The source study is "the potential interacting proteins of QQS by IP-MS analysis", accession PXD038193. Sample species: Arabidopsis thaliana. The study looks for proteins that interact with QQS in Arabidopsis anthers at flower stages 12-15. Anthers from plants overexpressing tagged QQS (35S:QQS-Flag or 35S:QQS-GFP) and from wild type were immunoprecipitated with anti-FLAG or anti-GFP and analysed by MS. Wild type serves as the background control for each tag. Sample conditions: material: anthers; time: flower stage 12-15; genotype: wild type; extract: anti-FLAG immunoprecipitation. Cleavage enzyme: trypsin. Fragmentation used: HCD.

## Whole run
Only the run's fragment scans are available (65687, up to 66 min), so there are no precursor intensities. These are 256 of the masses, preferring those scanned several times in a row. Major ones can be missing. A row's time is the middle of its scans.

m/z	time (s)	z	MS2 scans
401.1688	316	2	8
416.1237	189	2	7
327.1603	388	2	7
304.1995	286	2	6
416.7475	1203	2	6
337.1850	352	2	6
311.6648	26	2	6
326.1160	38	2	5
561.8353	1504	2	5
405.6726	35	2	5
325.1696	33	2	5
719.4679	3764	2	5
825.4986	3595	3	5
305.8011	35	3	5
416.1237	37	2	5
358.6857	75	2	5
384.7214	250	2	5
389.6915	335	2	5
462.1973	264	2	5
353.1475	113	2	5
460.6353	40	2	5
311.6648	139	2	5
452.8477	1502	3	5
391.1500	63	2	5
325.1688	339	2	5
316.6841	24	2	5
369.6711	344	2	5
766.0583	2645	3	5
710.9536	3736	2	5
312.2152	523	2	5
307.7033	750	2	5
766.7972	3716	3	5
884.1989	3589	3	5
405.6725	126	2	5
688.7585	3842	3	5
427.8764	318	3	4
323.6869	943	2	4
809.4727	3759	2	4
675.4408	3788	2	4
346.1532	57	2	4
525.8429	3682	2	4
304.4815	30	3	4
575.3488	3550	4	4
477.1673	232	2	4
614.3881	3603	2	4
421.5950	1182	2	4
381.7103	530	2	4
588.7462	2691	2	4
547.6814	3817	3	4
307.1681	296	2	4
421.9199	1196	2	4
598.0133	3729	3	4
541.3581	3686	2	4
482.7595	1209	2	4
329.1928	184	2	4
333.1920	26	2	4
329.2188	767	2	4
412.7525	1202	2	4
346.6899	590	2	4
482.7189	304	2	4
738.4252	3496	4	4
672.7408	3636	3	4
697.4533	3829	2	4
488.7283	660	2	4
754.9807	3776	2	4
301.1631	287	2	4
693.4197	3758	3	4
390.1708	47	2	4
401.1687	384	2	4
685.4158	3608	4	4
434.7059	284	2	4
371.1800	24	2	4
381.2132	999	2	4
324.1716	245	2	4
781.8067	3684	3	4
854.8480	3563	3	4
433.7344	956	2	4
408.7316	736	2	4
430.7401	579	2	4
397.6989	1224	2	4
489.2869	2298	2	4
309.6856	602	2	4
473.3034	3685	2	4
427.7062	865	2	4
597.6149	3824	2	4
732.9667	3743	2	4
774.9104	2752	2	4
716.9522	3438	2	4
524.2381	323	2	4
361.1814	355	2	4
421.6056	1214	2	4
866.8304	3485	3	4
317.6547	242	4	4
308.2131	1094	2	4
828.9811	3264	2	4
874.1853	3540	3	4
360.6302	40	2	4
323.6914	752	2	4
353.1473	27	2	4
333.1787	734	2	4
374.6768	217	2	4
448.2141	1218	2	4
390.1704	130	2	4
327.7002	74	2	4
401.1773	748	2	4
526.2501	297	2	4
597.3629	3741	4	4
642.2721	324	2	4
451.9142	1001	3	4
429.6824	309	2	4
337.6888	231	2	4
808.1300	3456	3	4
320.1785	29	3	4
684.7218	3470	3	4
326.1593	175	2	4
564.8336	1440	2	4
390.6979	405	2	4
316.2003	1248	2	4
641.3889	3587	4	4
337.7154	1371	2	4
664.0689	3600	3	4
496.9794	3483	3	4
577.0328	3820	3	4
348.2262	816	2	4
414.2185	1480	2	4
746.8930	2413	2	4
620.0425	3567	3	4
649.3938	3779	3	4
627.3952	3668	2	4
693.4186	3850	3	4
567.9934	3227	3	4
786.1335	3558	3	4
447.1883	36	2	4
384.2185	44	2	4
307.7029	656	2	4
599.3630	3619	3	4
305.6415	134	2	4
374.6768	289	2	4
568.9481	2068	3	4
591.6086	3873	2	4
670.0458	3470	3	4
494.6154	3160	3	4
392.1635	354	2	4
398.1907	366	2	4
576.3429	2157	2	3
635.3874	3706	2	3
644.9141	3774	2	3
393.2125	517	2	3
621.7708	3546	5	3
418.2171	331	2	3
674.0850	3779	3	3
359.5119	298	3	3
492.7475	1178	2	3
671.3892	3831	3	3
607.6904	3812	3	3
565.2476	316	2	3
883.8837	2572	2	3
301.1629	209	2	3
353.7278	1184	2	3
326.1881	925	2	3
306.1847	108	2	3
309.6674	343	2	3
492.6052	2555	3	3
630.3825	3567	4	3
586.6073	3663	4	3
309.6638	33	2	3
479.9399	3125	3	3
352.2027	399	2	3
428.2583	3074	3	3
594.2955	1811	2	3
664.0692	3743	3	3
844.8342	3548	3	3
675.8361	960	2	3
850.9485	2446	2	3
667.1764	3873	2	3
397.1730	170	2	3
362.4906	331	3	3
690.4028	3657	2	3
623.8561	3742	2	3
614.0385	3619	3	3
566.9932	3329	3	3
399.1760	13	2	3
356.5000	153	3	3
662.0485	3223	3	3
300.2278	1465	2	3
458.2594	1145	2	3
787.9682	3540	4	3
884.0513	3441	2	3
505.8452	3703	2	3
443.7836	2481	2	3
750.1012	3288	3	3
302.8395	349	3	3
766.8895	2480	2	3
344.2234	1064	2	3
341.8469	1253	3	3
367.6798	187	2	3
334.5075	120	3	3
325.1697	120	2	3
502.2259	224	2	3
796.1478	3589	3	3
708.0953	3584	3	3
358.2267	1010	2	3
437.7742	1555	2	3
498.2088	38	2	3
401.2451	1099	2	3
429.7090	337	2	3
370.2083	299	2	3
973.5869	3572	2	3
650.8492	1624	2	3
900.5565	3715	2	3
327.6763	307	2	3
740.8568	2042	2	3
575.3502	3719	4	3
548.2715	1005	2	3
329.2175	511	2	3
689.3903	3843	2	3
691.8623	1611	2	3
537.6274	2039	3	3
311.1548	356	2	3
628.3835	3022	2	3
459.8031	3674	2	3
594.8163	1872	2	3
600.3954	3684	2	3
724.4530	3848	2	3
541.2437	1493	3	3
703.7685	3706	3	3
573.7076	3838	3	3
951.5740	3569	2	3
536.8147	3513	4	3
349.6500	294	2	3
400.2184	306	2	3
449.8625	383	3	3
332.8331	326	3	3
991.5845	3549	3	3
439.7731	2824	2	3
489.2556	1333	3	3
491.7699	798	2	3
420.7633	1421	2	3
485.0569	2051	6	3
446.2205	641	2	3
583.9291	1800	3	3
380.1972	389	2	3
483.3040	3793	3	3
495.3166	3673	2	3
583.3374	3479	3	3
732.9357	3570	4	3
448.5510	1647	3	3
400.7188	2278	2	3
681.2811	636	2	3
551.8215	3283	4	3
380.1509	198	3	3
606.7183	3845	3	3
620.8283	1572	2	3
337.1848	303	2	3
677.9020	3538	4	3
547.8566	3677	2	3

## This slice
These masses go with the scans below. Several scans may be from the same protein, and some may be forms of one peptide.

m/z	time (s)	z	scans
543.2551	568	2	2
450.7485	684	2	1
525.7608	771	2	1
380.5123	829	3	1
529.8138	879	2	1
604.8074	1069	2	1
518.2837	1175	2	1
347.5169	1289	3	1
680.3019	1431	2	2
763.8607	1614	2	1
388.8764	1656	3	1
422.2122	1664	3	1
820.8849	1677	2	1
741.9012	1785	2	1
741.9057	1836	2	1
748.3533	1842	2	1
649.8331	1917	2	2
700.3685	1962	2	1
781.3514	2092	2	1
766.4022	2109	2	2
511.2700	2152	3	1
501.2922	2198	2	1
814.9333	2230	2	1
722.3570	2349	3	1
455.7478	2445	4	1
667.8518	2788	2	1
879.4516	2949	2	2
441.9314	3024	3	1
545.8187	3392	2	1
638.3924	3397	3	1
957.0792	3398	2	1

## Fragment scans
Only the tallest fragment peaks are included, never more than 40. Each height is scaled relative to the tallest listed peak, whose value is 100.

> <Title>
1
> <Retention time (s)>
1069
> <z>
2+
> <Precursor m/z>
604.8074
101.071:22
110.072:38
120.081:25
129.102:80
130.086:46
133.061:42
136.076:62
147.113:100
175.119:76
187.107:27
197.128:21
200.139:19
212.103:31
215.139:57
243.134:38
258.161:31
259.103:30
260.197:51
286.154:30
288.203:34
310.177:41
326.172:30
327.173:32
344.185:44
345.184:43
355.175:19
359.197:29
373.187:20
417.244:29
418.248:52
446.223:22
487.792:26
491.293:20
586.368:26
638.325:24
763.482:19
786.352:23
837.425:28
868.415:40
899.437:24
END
Fragment matches:
imm. H: 110.072
y(1)-H2O: 129.102
y(1)-NH3: 130.086
imm. Y: 136.076
y(1): 147.113
b(4): 259.103
y(2): 310.177
b(8): 786.352
y(6): 837.425
b(9): 899.437
Hits:
1. SGGGIHNYLYK (prob. 0.99)
From: Trafficking protein particle complex subunit 13 (AN1_LOCUS11328, A0A654F2Y3)

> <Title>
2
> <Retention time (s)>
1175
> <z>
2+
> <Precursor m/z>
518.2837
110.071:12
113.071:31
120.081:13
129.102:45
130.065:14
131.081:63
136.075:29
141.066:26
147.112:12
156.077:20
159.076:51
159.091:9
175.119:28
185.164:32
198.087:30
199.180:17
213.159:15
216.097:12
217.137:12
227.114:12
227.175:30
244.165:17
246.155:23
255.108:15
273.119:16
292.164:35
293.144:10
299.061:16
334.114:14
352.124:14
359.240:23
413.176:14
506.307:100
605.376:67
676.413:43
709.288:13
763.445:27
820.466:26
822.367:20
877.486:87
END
Fragment matches:
imm. F: 120.081
a(2): 131.081
b(2)-H2O: 141.066
b(2): 159.076
y(1): 175.119
b(3)-H2O: 198.087
b(3): 216.097
y(2): 246.155
b(4)-H2O: 255.108
b(4): 273.119
y(3): 359.240
b(6)-H2O: 413.176
y(4): 506.307
y(5): 605.376
y(6): 676.413
y(7): 763.445
y(8): 820.466
y(9): 877.486
Hits:
1. GTGGSAVFIAR (prob. 0.99)
From: Coatomer subunit alpha-2 (At2g21390, Q9SJT9) (or a close relative)

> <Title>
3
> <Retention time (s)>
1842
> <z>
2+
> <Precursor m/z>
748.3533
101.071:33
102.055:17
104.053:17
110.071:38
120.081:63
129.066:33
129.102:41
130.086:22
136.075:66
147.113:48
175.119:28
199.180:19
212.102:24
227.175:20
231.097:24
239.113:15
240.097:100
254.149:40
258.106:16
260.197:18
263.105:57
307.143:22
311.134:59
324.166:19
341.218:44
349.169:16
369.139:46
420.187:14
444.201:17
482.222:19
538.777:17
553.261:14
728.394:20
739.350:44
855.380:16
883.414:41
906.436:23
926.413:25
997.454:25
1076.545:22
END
Fragment matches:
a(1): 101.071
imm. E: 102.055
imm. H: 110.071
imm. F: 120.081
y(1)-H2O: 129.102
y(1)-NH3: 130.086
imm. Y: 136.075
y(1): 147.113
b(2)-H2O: 239.113
b(2)-NH3: 240.097
int. QE: 258.106
y(2): 307.143
b(3)-NH3: 369.139
y(3): 444.201
b(4)-NH3: 482.222
b(5)-NH3: 553.261
precursor-H2O++: 739.350
y(6): 855.380
y(7): 926.413
y(8): 997.454
Hits:
1. QQELAAYFTHC(cam)K (prob. 0.99)
From: Coatomer subunit alpha-2 (At2g21390, Q9SJT9)

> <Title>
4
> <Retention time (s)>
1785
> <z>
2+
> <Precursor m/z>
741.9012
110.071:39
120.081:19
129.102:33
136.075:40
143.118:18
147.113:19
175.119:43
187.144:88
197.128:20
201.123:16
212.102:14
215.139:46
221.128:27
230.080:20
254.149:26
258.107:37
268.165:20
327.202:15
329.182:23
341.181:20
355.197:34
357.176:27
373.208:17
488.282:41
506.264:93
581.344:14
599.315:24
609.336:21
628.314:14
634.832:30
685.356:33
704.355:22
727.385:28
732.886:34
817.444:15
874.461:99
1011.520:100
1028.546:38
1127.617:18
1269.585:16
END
Fragment matches:
imm. H: 110.071
y(1): 175.119
a(2): 187.144
b(2)-H2O: 197.128
b(2): 215.139
b(3)-H2O: 268.165
b(4)-H2O: 355.197
b(4): 373.208
y(4): 488.282
y(9)++: 506.264
a(6): 581.344
y(11)++: 599.315
b(6): 609.336
y(12)++: 634.832
y(13)++: 685.356
y(6): 704.355
precursor-H2O++: 732.886
y(7): 817.444
y(8): 874.461
y(9): 1011.520
Hits:
1. ITASVHGLTDIAER (prob. 0.99)
From: Coatomer subunit alpha-2 (At2g21390, Q9SJT9)

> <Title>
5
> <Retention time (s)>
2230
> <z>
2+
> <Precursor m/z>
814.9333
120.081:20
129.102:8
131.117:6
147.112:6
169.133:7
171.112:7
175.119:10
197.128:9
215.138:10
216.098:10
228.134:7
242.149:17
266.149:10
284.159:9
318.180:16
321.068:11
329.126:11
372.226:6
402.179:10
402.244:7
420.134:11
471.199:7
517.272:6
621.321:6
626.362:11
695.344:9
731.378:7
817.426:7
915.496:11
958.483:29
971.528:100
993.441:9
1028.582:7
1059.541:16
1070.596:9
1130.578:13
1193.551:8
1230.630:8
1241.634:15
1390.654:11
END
Fragment matches:
b(2): 171.112
y(1): 175.119
y(3): 402.244
y(4): 517.272
y(10): 1059.541
y(11): 1130.578
Hits:
1. IGLSQAGSVGEIDINR (prob. 0.90)
From: GroES-like zinc-binding alcohol dehydrogenase family protein (HER2, F4KAS6)

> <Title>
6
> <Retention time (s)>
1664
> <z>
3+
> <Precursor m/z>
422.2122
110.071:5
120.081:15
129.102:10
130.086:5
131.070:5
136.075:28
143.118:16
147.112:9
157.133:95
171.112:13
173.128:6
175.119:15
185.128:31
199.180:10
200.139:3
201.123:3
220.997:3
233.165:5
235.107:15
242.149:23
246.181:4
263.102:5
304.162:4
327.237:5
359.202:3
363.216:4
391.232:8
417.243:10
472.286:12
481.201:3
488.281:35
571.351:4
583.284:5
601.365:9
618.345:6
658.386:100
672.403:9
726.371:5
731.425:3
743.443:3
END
Fragment matches:
imm. H: 110.071
imm. F: 120.081
y(1)-H2O: 129.102
y(1)-NH3: 130.086
imm. Y: 136.075
y(1): 147.112
y(2): 246.181
y(6): 726.371
Hits:
1. YDFIVEHDVK (prob. 0.90)
From: Trafficking protein particle complex subunit 13 (AN1_LOCUS11328, A0A654F2Y3)

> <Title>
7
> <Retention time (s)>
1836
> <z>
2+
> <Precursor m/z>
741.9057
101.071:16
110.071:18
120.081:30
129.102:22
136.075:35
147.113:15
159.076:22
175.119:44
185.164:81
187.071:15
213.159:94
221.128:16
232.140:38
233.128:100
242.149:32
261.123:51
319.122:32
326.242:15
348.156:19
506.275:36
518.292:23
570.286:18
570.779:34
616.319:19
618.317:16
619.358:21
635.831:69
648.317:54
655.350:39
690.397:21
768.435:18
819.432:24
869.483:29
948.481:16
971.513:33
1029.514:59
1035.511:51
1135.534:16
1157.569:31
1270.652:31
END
Fragment matches:
imm. Q: 101.071
imm. H: 110.071
y(1): 175.119
a(2): 185.164
b(2): 213.159
int. LQ: 242.149
b(3): 326.242
y(4): 518.292
y(9)-H2O++: 570.286
y(9)-NH3++: 570.779
y(10)++: 635.831
y(5): 655.350
y(6): 768.435
y(7): 869.483
y(8): 1029.514
y(9): 1157.569
y(10): 1270.652
Hits:
1. LVLQC(cam)TLHETIR (prob. 0.99)
From: Coatomer subunit alpha-2 (At2g21390, Q9SJT9) (or a close relative)

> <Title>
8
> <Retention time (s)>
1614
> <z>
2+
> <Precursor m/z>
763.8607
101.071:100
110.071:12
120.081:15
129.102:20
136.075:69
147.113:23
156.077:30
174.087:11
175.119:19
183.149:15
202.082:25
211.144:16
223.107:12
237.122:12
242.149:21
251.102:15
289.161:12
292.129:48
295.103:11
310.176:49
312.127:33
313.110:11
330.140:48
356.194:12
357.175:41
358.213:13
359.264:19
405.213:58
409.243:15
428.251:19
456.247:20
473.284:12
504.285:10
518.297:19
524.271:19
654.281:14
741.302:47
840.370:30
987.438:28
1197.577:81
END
Fragment matches:
imm. Q: 101.071
imm. F: 120.081
y(1)-H2O: 129.102
imm. Y: 136.075
y(1): 147.113
a(2): 174.087
int. PL-CO: 183.149
b(2): 202.082
int. PL: 211.144
y(2): 310.176
b(3)-H2O: 312.127
b(3)-NH3: 313.110
b(3): 330.140
int. PLF: 358.213
y(7): 741.302
y(8): 840.370
y(9): 987.438
y(11): 1197.577
Hits:
1. NSQPLFVSGGDDYK (prob. 0.99)
From: Coatomer subunit alpha-2 (At2g21390, Q9SJT9) (or a close relative)

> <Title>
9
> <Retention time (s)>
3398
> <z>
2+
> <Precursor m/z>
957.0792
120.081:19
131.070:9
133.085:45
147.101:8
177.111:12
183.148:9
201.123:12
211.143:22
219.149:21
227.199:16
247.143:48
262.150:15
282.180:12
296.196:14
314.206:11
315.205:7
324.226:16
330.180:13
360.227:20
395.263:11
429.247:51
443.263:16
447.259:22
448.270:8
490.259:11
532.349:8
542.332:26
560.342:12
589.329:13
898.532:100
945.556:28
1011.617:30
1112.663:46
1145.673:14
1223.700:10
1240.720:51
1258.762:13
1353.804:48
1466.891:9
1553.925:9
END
Fragment matches:
imm. F: 120.081
int. IP-CO: 183.148
int. LS: 201.123
int. IP: 211.143
a(2): 219.149
b(2): 247.143
y(2): 262.150
int. LSI-H2O: 296.196
int. LSI: 314.206
int. IPL: 324.226
b(3): 360.227
b(4)-H2O: 429.247
b(4): 447.259
y(4): 490.259
a(5): 532.349
b(5)-H2O: 542.332
b(5): 560.342
y(5): 589.329
y(8): 898.532
y(9): 1011.617
b(10): 1112.663
y(11)-NH3: 1223.700
y(11): 1240.720
y(12): 1353.804
y(13): 1466.891
y(14): 1553.925
Hits:
1. VFLSILQTIPLVVVESR (prob. 0.99)
From: Coatomer subunit alpha-2 (At2g21390, Q9SJT9)

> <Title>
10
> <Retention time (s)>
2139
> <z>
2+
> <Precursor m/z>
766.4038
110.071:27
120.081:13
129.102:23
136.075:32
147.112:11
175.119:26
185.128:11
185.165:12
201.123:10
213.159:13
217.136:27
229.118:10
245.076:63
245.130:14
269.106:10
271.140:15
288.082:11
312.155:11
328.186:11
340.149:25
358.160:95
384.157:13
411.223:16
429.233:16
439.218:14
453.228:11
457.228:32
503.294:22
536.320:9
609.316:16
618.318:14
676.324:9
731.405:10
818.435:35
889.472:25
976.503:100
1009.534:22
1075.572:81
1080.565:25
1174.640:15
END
Fragment matches:
y(1): 175.119
int. LV-CO: 185.165
int. SL: 201.123
int. LV: 213.159
int. DL: 229.118
b(2): 245.076
int. DLV: 328.186
b(3)-H2O: 340.149
b(3): 358.160
a(4): 429.233
b(4)-H2O: 439.218
b(4): 457.228
y(4): 503.294
y(5): 618.318
y(6): 731.405
y(7): 818.435
y(8): 889.472
y(9): 976.503
y(10): 1075.572
y(11): 1174.640
Hits:
1. EDLVVSASLDQTVR (prob. 0.99)
From: Coatomer subunit alpha-2 (At2g21390, Q9SJT9) (or a close relative)

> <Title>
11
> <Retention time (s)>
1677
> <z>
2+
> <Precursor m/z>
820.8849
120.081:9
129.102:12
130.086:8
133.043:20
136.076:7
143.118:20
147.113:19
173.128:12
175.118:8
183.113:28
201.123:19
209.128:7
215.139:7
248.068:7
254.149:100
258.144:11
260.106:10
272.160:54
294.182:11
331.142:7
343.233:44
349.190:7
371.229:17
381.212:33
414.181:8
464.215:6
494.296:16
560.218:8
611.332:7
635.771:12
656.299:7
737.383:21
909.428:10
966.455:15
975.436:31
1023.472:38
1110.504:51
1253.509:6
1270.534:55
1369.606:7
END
Fragment matches:
imm. F: 120.081
y(1)-H2O: 129.102
y(1)-NH3: 130.086
imm. C(cam): 133.043
y(1): 147.113
a(2): 173.128
b(2)-H2O: 183.113
b(2): 201.123
int. C(cam)S: 248.068
b(3)-H2O: 254.149
int. SAV: 258.144
int. VC(cam): 260.106
b(3): 272.160
y(2): 294.182
int. AVC(cam): 331.142
a(4): 343.233
b(4): 371.229
y(3): 381.212
y(4): 494.296
y(13)++: 635.771
y(7): 737.383
y(9): 909.428
y(10): 966.455
y(11): 1023.472
y(12): 1110.504
y(13)-NH3: 1253.509
y(13): 1270.534
y(14): 1369.606
Hits:
1. LSAVC(cam)SGGGDGGEISFK (prob. 0.99)
From: Gb|AAD14519.1 (At5g09620, Q9LXC6)

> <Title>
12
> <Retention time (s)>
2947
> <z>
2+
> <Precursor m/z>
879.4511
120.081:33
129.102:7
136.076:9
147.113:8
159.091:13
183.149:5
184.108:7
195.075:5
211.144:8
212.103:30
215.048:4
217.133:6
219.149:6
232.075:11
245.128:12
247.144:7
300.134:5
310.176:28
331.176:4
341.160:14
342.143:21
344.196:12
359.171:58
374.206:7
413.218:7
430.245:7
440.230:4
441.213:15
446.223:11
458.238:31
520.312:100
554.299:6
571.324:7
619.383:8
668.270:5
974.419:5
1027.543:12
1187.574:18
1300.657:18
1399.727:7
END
Fragment matches:
imm. F: 120.081
y(1)-H2O: 129.102
imm. Y: 136.076
y(1): 147.113
int. PI-CO: 183.149
a(2): 184.108
b(2)-NH3: 195.075
int. PI: 211.144
b(2): 212.103
int. PF-CO: 217.133
int. FV-CO: 219.149
int. PF: 245.128
int. FV: 247.144
y(2): 310.176
a(3): 331.176
b(3)-H2O: 341.160
b(3)-NH3: 342.143
int. PFV: 344.196
b(3): 359.171
int. PIY: 374.206
a(4): 430.245
b(4)-H2O: 440.230
b(4)-NH3: 441.213
b(4): 458.238
y(4): 520.312
b(5)-NH3: 554.299
b(5): 571.324
y(5): 619.383
y(9): 1027.543
y(10): 1187.574
y(11): 1300.657
y(12): 1399.727
Hits:
1. NPFVIC(cam)GSTYVPIYK (prob. 0.99)
From: Coatomer subunit alpha-2 (At2g21390, Q9SJT9)

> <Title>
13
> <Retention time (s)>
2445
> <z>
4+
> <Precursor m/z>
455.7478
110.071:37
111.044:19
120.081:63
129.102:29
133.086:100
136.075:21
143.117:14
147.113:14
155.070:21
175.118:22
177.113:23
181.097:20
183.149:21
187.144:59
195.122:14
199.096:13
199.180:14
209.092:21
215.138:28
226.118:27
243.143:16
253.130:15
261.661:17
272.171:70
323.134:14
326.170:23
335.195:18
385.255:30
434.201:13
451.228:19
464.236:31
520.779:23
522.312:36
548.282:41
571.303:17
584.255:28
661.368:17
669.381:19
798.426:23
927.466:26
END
Fragment matches:
imm. H: 110.071
imm. F: 120.081
y(1): 175.118
int. LT-CO: 187.144
b(2)-H2O: 209.092
int. LT: 215.138
b(4)-H2O++: 226.118
int. NK: 243.143
y(4)++: 261.661
y(2): 272.171
b(3)-H2O: 323.134
y(5)++: 335.195
y(3): 385.255
b(4)-H2O: 451.228
y(7)++: 464.236
y(8)++: 520.779
y(4): 522.312
b(5)-H2O: 548.282
y(9)++: 571.303
b(6)-H2O: 661.368
y(5): 669.381
y(6): 798.426
y(7): 927.466
Hits:
1. EPNKPLTIEEFHIPR (prob. 0.99)
From: GroES-like zinc-binding alcohol dehydrogenase family protein (HER2, F4KAS6)

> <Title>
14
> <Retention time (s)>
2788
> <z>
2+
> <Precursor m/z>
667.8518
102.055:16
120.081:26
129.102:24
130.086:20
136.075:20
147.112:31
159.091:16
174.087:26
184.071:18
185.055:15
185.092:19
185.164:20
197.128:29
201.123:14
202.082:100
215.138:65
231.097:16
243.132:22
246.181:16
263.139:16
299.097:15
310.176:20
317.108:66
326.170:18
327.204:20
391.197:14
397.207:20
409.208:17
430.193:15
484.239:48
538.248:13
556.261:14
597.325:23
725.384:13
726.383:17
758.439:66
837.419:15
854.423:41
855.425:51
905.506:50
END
Fragment matches:
imm. F: 120.081
y(1)-H2O: 129.102
y(1)-NH3: 130.086
y(1): 147.112
a(2): 174.087
b(2)-H2O: 184.071
b(2)-NH3: 185.055
b(2): 202.082
y(2): 246.181
b(3)-H2O: 299.097
b(3): 317.108
b(4): 430.193
y(8): 758.439
y(9): 905.506
Hits:
1. NSDLFGGVDAIVK (prob. 0.99)
From: Coatomer subunit alpha-2 (At2g21390, Q9SJT9) (or a close relative)

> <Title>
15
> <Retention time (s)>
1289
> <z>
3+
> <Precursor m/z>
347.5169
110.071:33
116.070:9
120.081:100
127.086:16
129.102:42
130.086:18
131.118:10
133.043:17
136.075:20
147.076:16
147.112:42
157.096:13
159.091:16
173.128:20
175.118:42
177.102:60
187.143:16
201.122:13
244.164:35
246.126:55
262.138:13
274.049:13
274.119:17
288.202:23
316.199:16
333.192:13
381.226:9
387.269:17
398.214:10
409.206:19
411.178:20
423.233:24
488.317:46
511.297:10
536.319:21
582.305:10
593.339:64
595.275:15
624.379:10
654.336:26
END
Fragment matches:
imm. H: 110.071
y(1)-H2O: 129.102
y(1)-NH3: 130.086
imm. C(cam): 133.043
y(1): 147.112
y(2): 244.164
a(2): 246.126
b(2): 274.119
y(3): 381.226
int. C(cam)IH: 411.178
y(5): 654.336
Hits:
1. IC(cam)IC(cam)IHPK (prob. 0.99)
From: Protein CELLULOSE SYNTHASE INTERACTIVE 1 (CSI1, F4IIM1)

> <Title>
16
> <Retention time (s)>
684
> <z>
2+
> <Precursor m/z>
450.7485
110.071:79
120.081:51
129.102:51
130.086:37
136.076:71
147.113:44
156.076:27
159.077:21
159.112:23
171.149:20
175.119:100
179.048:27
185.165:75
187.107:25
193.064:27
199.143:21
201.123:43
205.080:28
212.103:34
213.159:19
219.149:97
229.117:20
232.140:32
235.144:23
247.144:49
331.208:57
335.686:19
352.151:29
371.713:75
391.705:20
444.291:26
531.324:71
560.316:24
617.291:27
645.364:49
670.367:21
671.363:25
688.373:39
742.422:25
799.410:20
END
Fragment matches: none
Hits: no peptide assigned

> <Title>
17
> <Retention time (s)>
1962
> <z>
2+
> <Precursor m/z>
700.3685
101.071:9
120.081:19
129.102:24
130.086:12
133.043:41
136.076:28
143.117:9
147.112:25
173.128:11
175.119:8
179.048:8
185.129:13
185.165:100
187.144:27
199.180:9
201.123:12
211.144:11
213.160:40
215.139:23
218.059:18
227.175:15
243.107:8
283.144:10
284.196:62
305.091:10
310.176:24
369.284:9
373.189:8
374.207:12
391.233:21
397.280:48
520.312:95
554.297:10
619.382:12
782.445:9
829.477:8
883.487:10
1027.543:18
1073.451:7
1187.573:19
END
Relative to scan 12, this peptide measures about 358.17 Da lighter. The peaks in common include that scan's y(1), y(2), y(4), y(5), y(9) and y(10). Moved by the same mass: that scan's b(5) to 213.160 (b(2) here).
Fragment matches:
y(1)-H2O: 129.102
y(1)-NH3: 130.086
imm. C(cam): 133.043
imm. Y: 136.076
y(1): 147.112
a(2): 185.165
int. PI: 211.144
b(2): 213.160
int. C(cam)G: 218.059
int. C(cam)GS: 305.091
y(2): 310.176
b(3): 373.189
int. PIY: 374.207
y(4): 520.312
y(5): 619.382
y(6): 782.445
y(7): 883.487
y(9): 1027.543
y(10): 1187.573
Hits:
1. VIC(cam)GSTYVPIYK (prob. 0.99)
From: Coatomer subunit alpha-2 (At2g21390, Q9SJT9)

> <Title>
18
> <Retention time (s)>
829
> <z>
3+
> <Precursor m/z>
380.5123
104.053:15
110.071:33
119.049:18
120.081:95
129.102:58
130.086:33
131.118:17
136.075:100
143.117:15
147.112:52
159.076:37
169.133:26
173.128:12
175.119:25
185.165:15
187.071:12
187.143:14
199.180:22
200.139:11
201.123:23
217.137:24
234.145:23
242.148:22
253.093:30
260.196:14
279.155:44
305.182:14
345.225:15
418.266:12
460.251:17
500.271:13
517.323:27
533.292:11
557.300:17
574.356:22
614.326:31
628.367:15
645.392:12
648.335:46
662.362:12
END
Fragment matches:
imm. M: 104.053
imm. H: 110.071
y(1)-H2O: 129.102
y(1)-NH3: 130.086
imm. Y: 136.075
y(1): 147.112
y(2): 260.196
y(4)-H2O: 460.251
Hits:
1. YDHVM(ox)SMIK (prob. 0.80)
2. YDHVMSM(ox)IK (prob. 0.10)
Same sequence; the site is what is uncertain.
From: Coatomer subunit alpha-2 (At2g21390, Q9SJT9) (or a close relative)

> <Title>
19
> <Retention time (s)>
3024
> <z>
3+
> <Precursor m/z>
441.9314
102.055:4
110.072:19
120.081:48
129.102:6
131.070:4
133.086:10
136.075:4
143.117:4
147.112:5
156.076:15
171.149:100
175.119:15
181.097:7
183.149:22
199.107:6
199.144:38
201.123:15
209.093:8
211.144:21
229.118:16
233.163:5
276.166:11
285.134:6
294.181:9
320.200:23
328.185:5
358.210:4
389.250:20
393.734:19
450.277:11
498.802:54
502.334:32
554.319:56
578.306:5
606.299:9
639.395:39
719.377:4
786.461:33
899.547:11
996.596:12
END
Fragment matches:
imm. E: 102.055
imm. H: 110.072
imm. F: 120.081
a(2): 171.149
y(1): 175.119
int. PL-CO: 183.149
b(2): 199.144
int. VE-CO: 201.123
int. PL: 211.144
int. VE: 229.118
y(2): 276.166
int. FH: 285.134
y(5)++: 320.200
b(3): 328.185
int. PLF: 358.210
y(3): 389.250
y(6)++: 393.734
y(7)++: 450.277
y(8)++: 498.802
y(4): 502.334
y(9)-H2O++: 554.319
y(5): 639.395
y(6): 786.461
y(7): 899.547
y(8): 996.596
Hits:
1. VVEPLFHLLTR (prob. 0.99)
From: Protein CELLULOSE SYNTHASE INTERACTIVE 1 (CSI1, F4IIM1)

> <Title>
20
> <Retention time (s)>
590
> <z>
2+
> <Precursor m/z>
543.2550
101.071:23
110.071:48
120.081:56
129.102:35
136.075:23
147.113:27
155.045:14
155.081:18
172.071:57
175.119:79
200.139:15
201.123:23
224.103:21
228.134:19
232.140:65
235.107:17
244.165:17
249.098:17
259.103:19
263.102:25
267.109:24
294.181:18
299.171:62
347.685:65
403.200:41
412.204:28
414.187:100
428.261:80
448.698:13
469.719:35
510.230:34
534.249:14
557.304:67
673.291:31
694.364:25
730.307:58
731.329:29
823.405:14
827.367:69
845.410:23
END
Fragment matches:
imm. H: 110.071
imm. F: 120.081
int. GP: 155.081
y(1): 175.119
a(2): 235.107
int. EH-H2O: 249.098
b(2): 263.102
int. EH: 267.109
y(6)++: 347.685
y(7)-H2O++: 403.200
y(7)++: 412.204
y(4): 428.261
y(8)++: 469.719
precursor-H2O++: 534.249
y(5): 557.304
y(6): 694.364
y(7): 823.405
Hits:
1. FDEHEGPVR (prob. 0.99)
From: Coatomer subunit alpha-2 (At2g21390, Q9SJT9) (or a close relative)

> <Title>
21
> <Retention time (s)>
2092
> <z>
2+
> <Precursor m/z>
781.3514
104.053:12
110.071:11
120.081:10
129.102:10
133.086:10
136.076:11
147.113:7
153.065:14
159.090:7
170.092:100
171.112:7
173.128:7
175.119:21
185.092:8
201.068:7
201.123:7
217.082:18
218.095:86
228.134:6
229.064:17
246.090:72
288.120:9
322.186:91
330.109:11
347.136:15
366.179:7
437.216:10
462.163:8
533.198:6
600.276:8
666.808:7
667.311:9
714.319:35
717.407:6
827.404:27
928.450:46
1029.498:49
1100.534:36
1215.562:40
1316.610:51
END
Fragment matches:
imm. M: 104.053
imm. F: 120.081
imm. Y: 136.076
y(1): 175.119
int. TD: 217.082
a(2): 218.095
int. LN: 228.134
b(2)-NH3: 229.064
b(2): 246.090
int. TDA: 288.120
y(2): 322.186
b(3)-NH3: 330.109
b(3): 347.136
y(3): 437.216
b(4): 462.163
b(5): 533.198
y(4): 600.276
y(5): 714.319
y(6): 827.404
y(7): 928.450
y(8): 1029.498
y(9): 1100.534
y(10): 1215.562
y(11): 1316.610
Hits:
1. NMTDATTLNYDFR (prob. 0.99)
From: Coatomer subunit alpha-2 (At2g21390, Q9SJT9)

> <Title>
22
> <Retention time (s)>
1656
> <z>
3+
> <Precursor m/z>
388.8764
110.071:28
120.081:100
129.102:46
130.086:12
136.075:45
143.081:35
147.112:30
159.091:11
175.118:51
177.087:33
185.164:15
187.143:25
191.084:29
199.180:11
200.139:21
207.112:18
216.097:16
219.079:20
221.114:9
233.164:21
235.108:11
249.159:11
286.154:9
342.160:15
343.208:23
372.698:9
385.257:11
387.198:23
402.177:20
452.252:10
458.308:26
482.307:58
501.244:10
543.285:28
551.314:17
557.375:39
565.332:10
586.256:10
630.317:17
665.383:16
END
Fragment matches: none
Hits: none found

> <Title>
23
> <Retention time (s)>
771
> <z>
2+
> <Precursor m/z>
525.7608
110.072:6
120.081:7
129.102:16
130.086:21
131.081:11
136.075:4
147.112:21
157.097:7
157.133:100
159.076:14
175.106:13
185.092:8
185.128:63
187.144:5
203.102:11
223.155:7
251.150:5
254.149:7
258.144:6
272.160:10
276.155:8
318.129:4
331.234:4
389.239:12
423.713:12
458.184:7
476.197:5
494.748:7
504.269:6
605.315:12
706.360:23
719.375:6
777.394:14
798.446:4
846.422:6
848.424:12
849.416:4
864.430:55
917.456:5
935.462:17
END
Fragment matches:
y(1)-H2O: 129.102
y(1)-NH3: 130.086
y(1): 147.112
a(2): 175.106
b(2)-H2O: 185.092
b(2): 203.102
y(3): 331.234
y(6): 719.375
y(7): 848.424
Hits:
1. TTEEC(cam)VALK (prob. 0.99)
From: FAD-dependent oxidoreductase domain-containing protein 1 (MJE7.7, Q9LV69)

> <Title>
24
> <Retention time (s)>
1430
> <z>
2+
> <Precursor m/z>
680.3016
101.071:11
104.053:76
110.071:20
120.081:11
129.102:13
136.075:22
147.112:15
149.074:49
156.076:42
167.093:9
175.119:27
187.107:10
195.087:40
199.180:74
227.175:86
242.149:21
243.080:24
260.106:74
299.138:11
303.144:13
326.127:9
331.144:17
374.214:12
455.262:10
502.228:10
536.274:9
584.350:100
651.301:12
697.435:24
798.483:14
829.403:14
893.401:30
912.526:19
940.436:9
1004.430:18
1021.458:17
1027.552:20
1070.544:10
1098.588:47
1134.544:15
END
Fragment matches:
imm. M: 104.053
imm. H: 110.071
imm. F: 120.081
y(1): 156.076
a(2): 167.093
b(2): 195.087
y(2): 303.144
b(3): 326.127
Hits:
1. GHMNNVSSVMFH (prob. 0.50)
From: Coatomer subunit alpha-2 (At2g21390, Q9SJT9) (or a close relative), if the peptide is right

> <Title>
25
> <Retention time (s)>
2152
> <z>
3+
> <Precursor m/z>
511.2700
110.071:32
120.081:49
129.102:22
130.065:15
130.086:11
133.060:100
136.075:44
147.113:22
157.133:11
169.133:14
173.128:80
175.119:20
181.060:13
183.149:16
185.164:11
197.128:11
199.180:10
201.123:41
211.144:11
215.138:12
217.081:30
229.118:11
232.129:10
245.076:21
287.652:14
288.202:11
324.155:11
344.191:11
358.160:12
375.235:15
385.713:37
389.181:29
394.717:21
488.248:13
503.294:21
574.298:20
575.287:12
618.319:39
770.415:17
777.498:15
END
Same neutral mass as scan 10, at another charge and at about the same time. Recurring here: scan 10's b(2), b(3), y(1), y(4) and y(5).
Fragment matches:
y(1): 175.119
a(2): 217.081
b(2): 245.076
b(3): 358.160
y(3): 375.235
y(4): 503.294
y(5): 618.319
Hits:
1. EDLVVSASLDQTVR (prob. 0.90)
From: Coatomer subunit alpha-2 (At2g21390, Q9SJT9) (or a close relative)

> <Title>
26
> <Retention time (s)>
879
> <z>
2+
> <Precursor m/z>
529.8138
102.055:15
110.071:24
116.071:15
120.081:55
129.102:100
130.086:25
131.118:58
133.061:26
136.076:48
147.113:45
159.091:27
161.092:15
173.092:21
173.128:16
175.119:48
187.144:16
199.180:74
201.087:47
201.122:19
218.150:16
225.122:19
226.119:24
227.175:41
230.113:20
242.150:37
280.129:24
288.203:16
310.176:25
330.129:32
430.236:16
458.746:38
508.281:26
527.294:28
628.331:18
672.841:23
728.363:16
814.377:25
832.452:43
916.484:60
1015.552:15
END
Fragment matches:
y(1)-H2O: 129.102
y(1)-NH3: 130.086
y(1): 147.113
a(2): 199.180
y(2)-NH3: 201.122
y(2): 218.150
b(2): 227.175
y(8): 832.452
Hits:
1. ILTNNATIAK (prob. 0.90)
From: Protein CELLULOSE SYNTHASE INTERACTIVE 1 (CSI1, F4IIM1)

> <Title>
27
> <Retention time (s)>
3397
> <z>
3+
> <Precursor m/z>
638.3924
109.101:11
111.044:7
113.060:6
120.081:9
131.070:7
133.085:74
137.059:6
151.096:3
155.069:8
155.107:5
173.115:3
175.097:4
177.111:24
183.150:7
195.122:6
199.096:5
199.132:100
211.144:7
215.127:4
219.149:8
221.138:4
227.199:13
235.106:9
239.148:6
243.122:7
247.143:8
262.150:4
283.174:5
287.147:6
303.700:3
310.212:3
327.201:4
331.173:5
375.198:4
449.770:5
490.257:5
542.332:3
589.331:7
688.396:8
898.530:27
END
Same neutral mass as scan 9, in a different charge state and at about the same time. The peaks in common include that scan's b(2), y(2), y(4), y(5) and y(8).
Fragment matches:
imm. F: 120.081
a(2): 219.149
b(2): 247.143
y(2): 262.150
y(8)++: 449.770
y(4): 490.257
b(5)-H2O: 542.332
y(5): 589.331
y(6): 688.396
y(8): 898.530
Hits:
1. VFLSILQTIPLVVVESR (prob. 0.90)
From: Coatomer subunit alpha-2 (At2g21390, Q9SJT9)

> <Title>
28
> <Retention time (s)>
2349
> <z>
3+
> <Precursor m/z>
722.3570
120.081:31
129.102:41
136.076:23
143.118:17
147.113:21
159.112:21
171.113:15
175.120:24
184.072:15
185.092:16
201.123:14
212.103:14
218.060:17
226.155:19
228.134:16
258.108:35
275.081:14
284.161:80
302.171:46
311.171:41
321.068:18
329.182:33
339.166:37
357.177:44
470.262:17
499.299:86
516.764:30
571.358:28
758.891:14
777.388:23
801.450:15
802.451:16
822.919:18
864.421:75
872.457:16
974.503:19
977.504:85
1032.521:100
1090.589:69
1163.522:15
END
Fragment matches:
imm. F: 120.081
y(1)-H2O: 129.102
y(1): 147.113
b(2): 218.060
b(3): 275.081
y(13)++: 758.891
y(14)++: 822.919
y(15)++: 872.457
y(17)++: 974.503
Hits:
1. GC(cam)GFVQFVNRPNAEEALEK (prob. 0.90)
From: Polyadenylate-binding protein RBP47C' (RBP47C', Q9SX80) (or a close relative)

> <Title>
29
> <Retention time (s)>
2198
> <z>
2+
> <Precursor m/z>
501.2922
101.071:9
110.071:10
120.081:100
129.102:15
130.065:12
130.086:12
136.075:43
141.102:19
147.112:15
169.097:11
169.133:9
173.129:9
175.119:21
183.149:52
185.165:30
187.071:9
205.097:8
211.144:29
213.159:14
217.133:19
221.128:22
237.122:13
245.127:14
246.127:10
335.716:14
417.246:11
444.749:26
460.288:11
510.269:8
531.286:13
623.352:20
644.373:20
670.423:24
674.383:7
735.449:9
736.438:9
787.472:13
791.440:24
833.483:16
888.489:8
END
Fragment matches:
imm. Q: 101.071
imm. F: 120.081
y(1): 175.119
a(2): 183.149
b(2): 211.144
y(7)++: 444.749
y(4): 531.286
y(5): 644.373
y(6): 791.440
y(7): 888.489
Hits:
1. LPFLVQER (prob. 0.99)
From: Protein CELLULOSE SYNTHASE INTERACTIVE 1 (CSI1, F4IIM1)

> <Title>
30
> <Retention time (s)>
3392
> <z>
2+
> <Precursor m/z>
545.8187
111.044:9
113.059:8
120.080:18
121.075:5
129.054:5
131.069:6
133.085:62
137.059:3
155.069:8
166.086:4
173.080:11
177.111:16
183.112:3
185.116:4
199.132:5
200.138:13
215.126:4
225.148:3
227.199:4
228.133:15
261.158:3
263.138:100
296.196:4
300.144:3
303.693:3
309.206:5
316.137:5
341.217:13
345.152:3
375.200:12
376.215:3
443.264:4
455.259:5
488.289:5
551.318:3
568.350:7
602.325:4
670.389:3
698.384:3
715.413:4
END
Fragment matches:
imm. F: 120.080
y(1): 166.086
a(2): 200.138
b(2): 228.133
int. LF: 261.158
y(2): 263.138
b(3): 341.217
int. NLF: 375.200
b(4): 455.259
int. INLF: 488.289
b(5)-NH3: 551.318
b(5): 568.350
b(6)-NH3: 698.384
b(6): 715.413
Hits:
1. NLINLFIPF (prob. 0.99)
From: DNA-directed RNA polymerase subunit alpha (rpoA, P56762)

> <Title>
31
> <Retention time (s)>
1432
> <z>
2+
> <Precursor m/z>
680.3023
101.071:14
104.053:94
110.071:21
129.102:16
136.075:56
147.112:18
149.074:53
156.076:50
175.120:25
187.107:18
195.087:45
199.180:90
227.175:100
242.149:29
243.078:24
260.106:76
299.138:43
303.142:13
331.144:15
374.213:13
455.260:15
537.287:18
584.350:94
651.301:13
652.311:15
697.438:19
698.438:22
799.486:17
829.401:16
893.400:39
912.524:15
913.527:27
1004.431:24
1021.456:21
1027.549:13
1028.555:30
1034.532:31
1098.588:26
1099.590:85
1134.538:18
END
Fragment matches:
imm. M: 104.053
imm. H: 110.071
y(1): 156.076
b(2): 195.087
y(2): 303.142
Hits:
1. GHMNNVSSVMFH (prob. 0.30)
From: Coatomer subunit alpha-2 (At2g21390, Q9SJT9) (or a close relative), if the peptide is right

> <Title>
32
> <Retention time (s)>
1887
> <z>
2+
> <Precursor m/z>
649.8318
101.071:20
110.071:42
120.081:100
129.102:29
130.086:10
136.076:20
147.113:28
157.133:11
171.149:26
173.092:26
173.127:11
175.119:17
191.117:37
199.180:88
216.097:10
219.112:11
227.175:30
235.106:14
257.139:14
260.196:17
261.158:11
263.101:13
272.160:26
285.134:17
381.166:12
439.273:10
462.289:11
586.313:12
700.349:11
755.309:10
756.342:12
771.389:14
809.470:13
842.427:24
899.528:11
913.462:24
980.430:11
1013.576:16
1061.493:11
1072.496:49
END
Fragment matches:
y(1)-H2O: 129.102
y(1)-NH3: 130.086
imm. Y: 136.076
y(1): 147.113
a(2): 199.180
b(2): 227.175
y(2): 260.196
y(9): 1072.496
Hits:
1. ILSSNYTMELK (prob. 0.90)
From: Protein CELLULOSE SYNTHASE INTERACTIVE 1 (CSI1, F4IIM1)
Apparently also in the isolation window: TAVLAAANPAWGR [z=2] - b(2) 173.092, y(1) 175.119, b(3) 272.160, y(5) 586.313, y(6) 700.349, y(7) 771.389, y(8) 842.427, y(9) 913.462

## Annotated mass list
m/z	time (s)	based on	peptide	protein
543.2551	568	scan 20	FDEHEGPVR	At2g21390 (or a close relative)
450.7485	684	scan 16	unknown	-
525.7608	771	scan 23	TTEEC(cam)VALK	MJE7.7
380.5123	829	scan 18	YDHVM(ox)SMIK (site uncertain)	At2g21390 (or a close relative)
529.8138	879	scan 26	ILTNNATIAK	CSI1
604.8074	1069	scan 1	SGGGIHNYLYK	Trafficking protein particle complex subunit 13 (A0A654F2Y3)
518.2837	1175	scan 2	GTGGSAVFIAR	At2g21390 (or a close relative)
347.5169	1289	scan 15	IC(cam)IC(cam)IHPK	CSI1
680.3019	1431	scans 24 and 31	GHMNNVSSVMFH (only a guess)	At2g21390 (or a close relative), if the peptide is right
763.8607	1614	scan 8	NSQPLFVSGGDDYK	At2g21390 (or a close relative)
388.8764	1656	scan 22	unknown	-
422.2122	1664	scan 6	YDFIVEHDVK	Trafficking protein particle complex subunit 13 (A0A654F2Y3)
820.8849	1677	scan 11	LSAVC(cam)SGGGDGGEISFK	Gb|AAD14519.1 (Q9LXC6)
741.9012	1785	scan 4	ITASVHGLTDIAER	At2g21390
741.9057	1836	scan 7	LVLQC(cam)TLHETIR	At2g21390 (or a close relative)
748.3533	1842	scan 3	QQELAAYFTHC(cam)K	At2g21390
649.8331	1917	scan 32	ILSSNYTMELK	CSI1
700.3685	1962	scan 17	VIC(cam)GSTYVPIYK	At2g21390
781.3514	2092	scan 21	NMTDATTLNYDFR	At2g21390
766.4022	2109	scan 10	EDLVVSASLDQTVR	At2g21390 (or a close relative)
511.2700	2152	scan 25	EDLVVSASLDQTVR	At2g21390 (or a close relative)
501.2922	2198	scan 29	LPFLVQER	CSI1
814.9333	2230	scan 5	IGLSQAGSVGEIDINR	HER2
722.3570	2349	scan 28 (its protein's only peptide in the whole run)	GC(cam)GFVQFVNRPNAEEALEK	RBP47C' (or a close relative) (rests on one peptide)
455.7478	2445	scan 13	EPNKPLTIEEFHIPR	HER2
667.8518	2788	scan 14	NSDLFGGVDAIVK	At2g21390 (or a close relative)
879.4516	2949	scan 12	NPFVIC(cam)GSTYVPIYK	At2g21390
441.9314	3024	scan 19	VVEPLFHLLTR	CSI1
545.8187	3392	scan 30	NLINLFIPF	rpoA
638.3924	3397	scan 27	VFLSILQTIPLVVVESR	At2g21390
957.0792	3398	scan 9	VFLSILQTIPLVVVESR	At2g21390

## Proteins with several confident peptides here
- Scans 1 and 6: 2 peptides of Trafficking protein particle complex subunit 13 (AN1_LOCUS11328, A0A654F2Y3). These scans cover residues 154-163 and 296-306 of its 468 residues.
- Scans 2, 3, 4, 7, 8, 9, 10, 12, 14, 17, 18, 20, 21, 25 and 27: 13 peptides of Coatomer subunit alpha-2 (At2g21390, Q9SJT9). These scans cover residues 47-55, 61-74, 147-160, 185-197, 413-423, 520-531, 610-618, 762-775, 1025-1041, 1077-1088 and 1145-1172 of its 1218 residues. 7 of the peptides could also come from a close relative. Scans 24 and 31 may belong here too.
- Scans 5 and 13: 2 peptides of GroES-like zinc-binding alcohol dehydrogenase family protein (HER2, F4KAS6). These scans cover residues 63-77 and 344-359 of its 427 residues.
- Scans 15, 19, 26, 29 and 32: 5 peptides of Protein CELLULOSE SYNTHASE INTERACTIVE 1 (CSI1, F4IIM1). These scans cover residues 422-429, 993-1000, 1375-1385, 1518-1527 and 1534-1544 of its 2150 residues.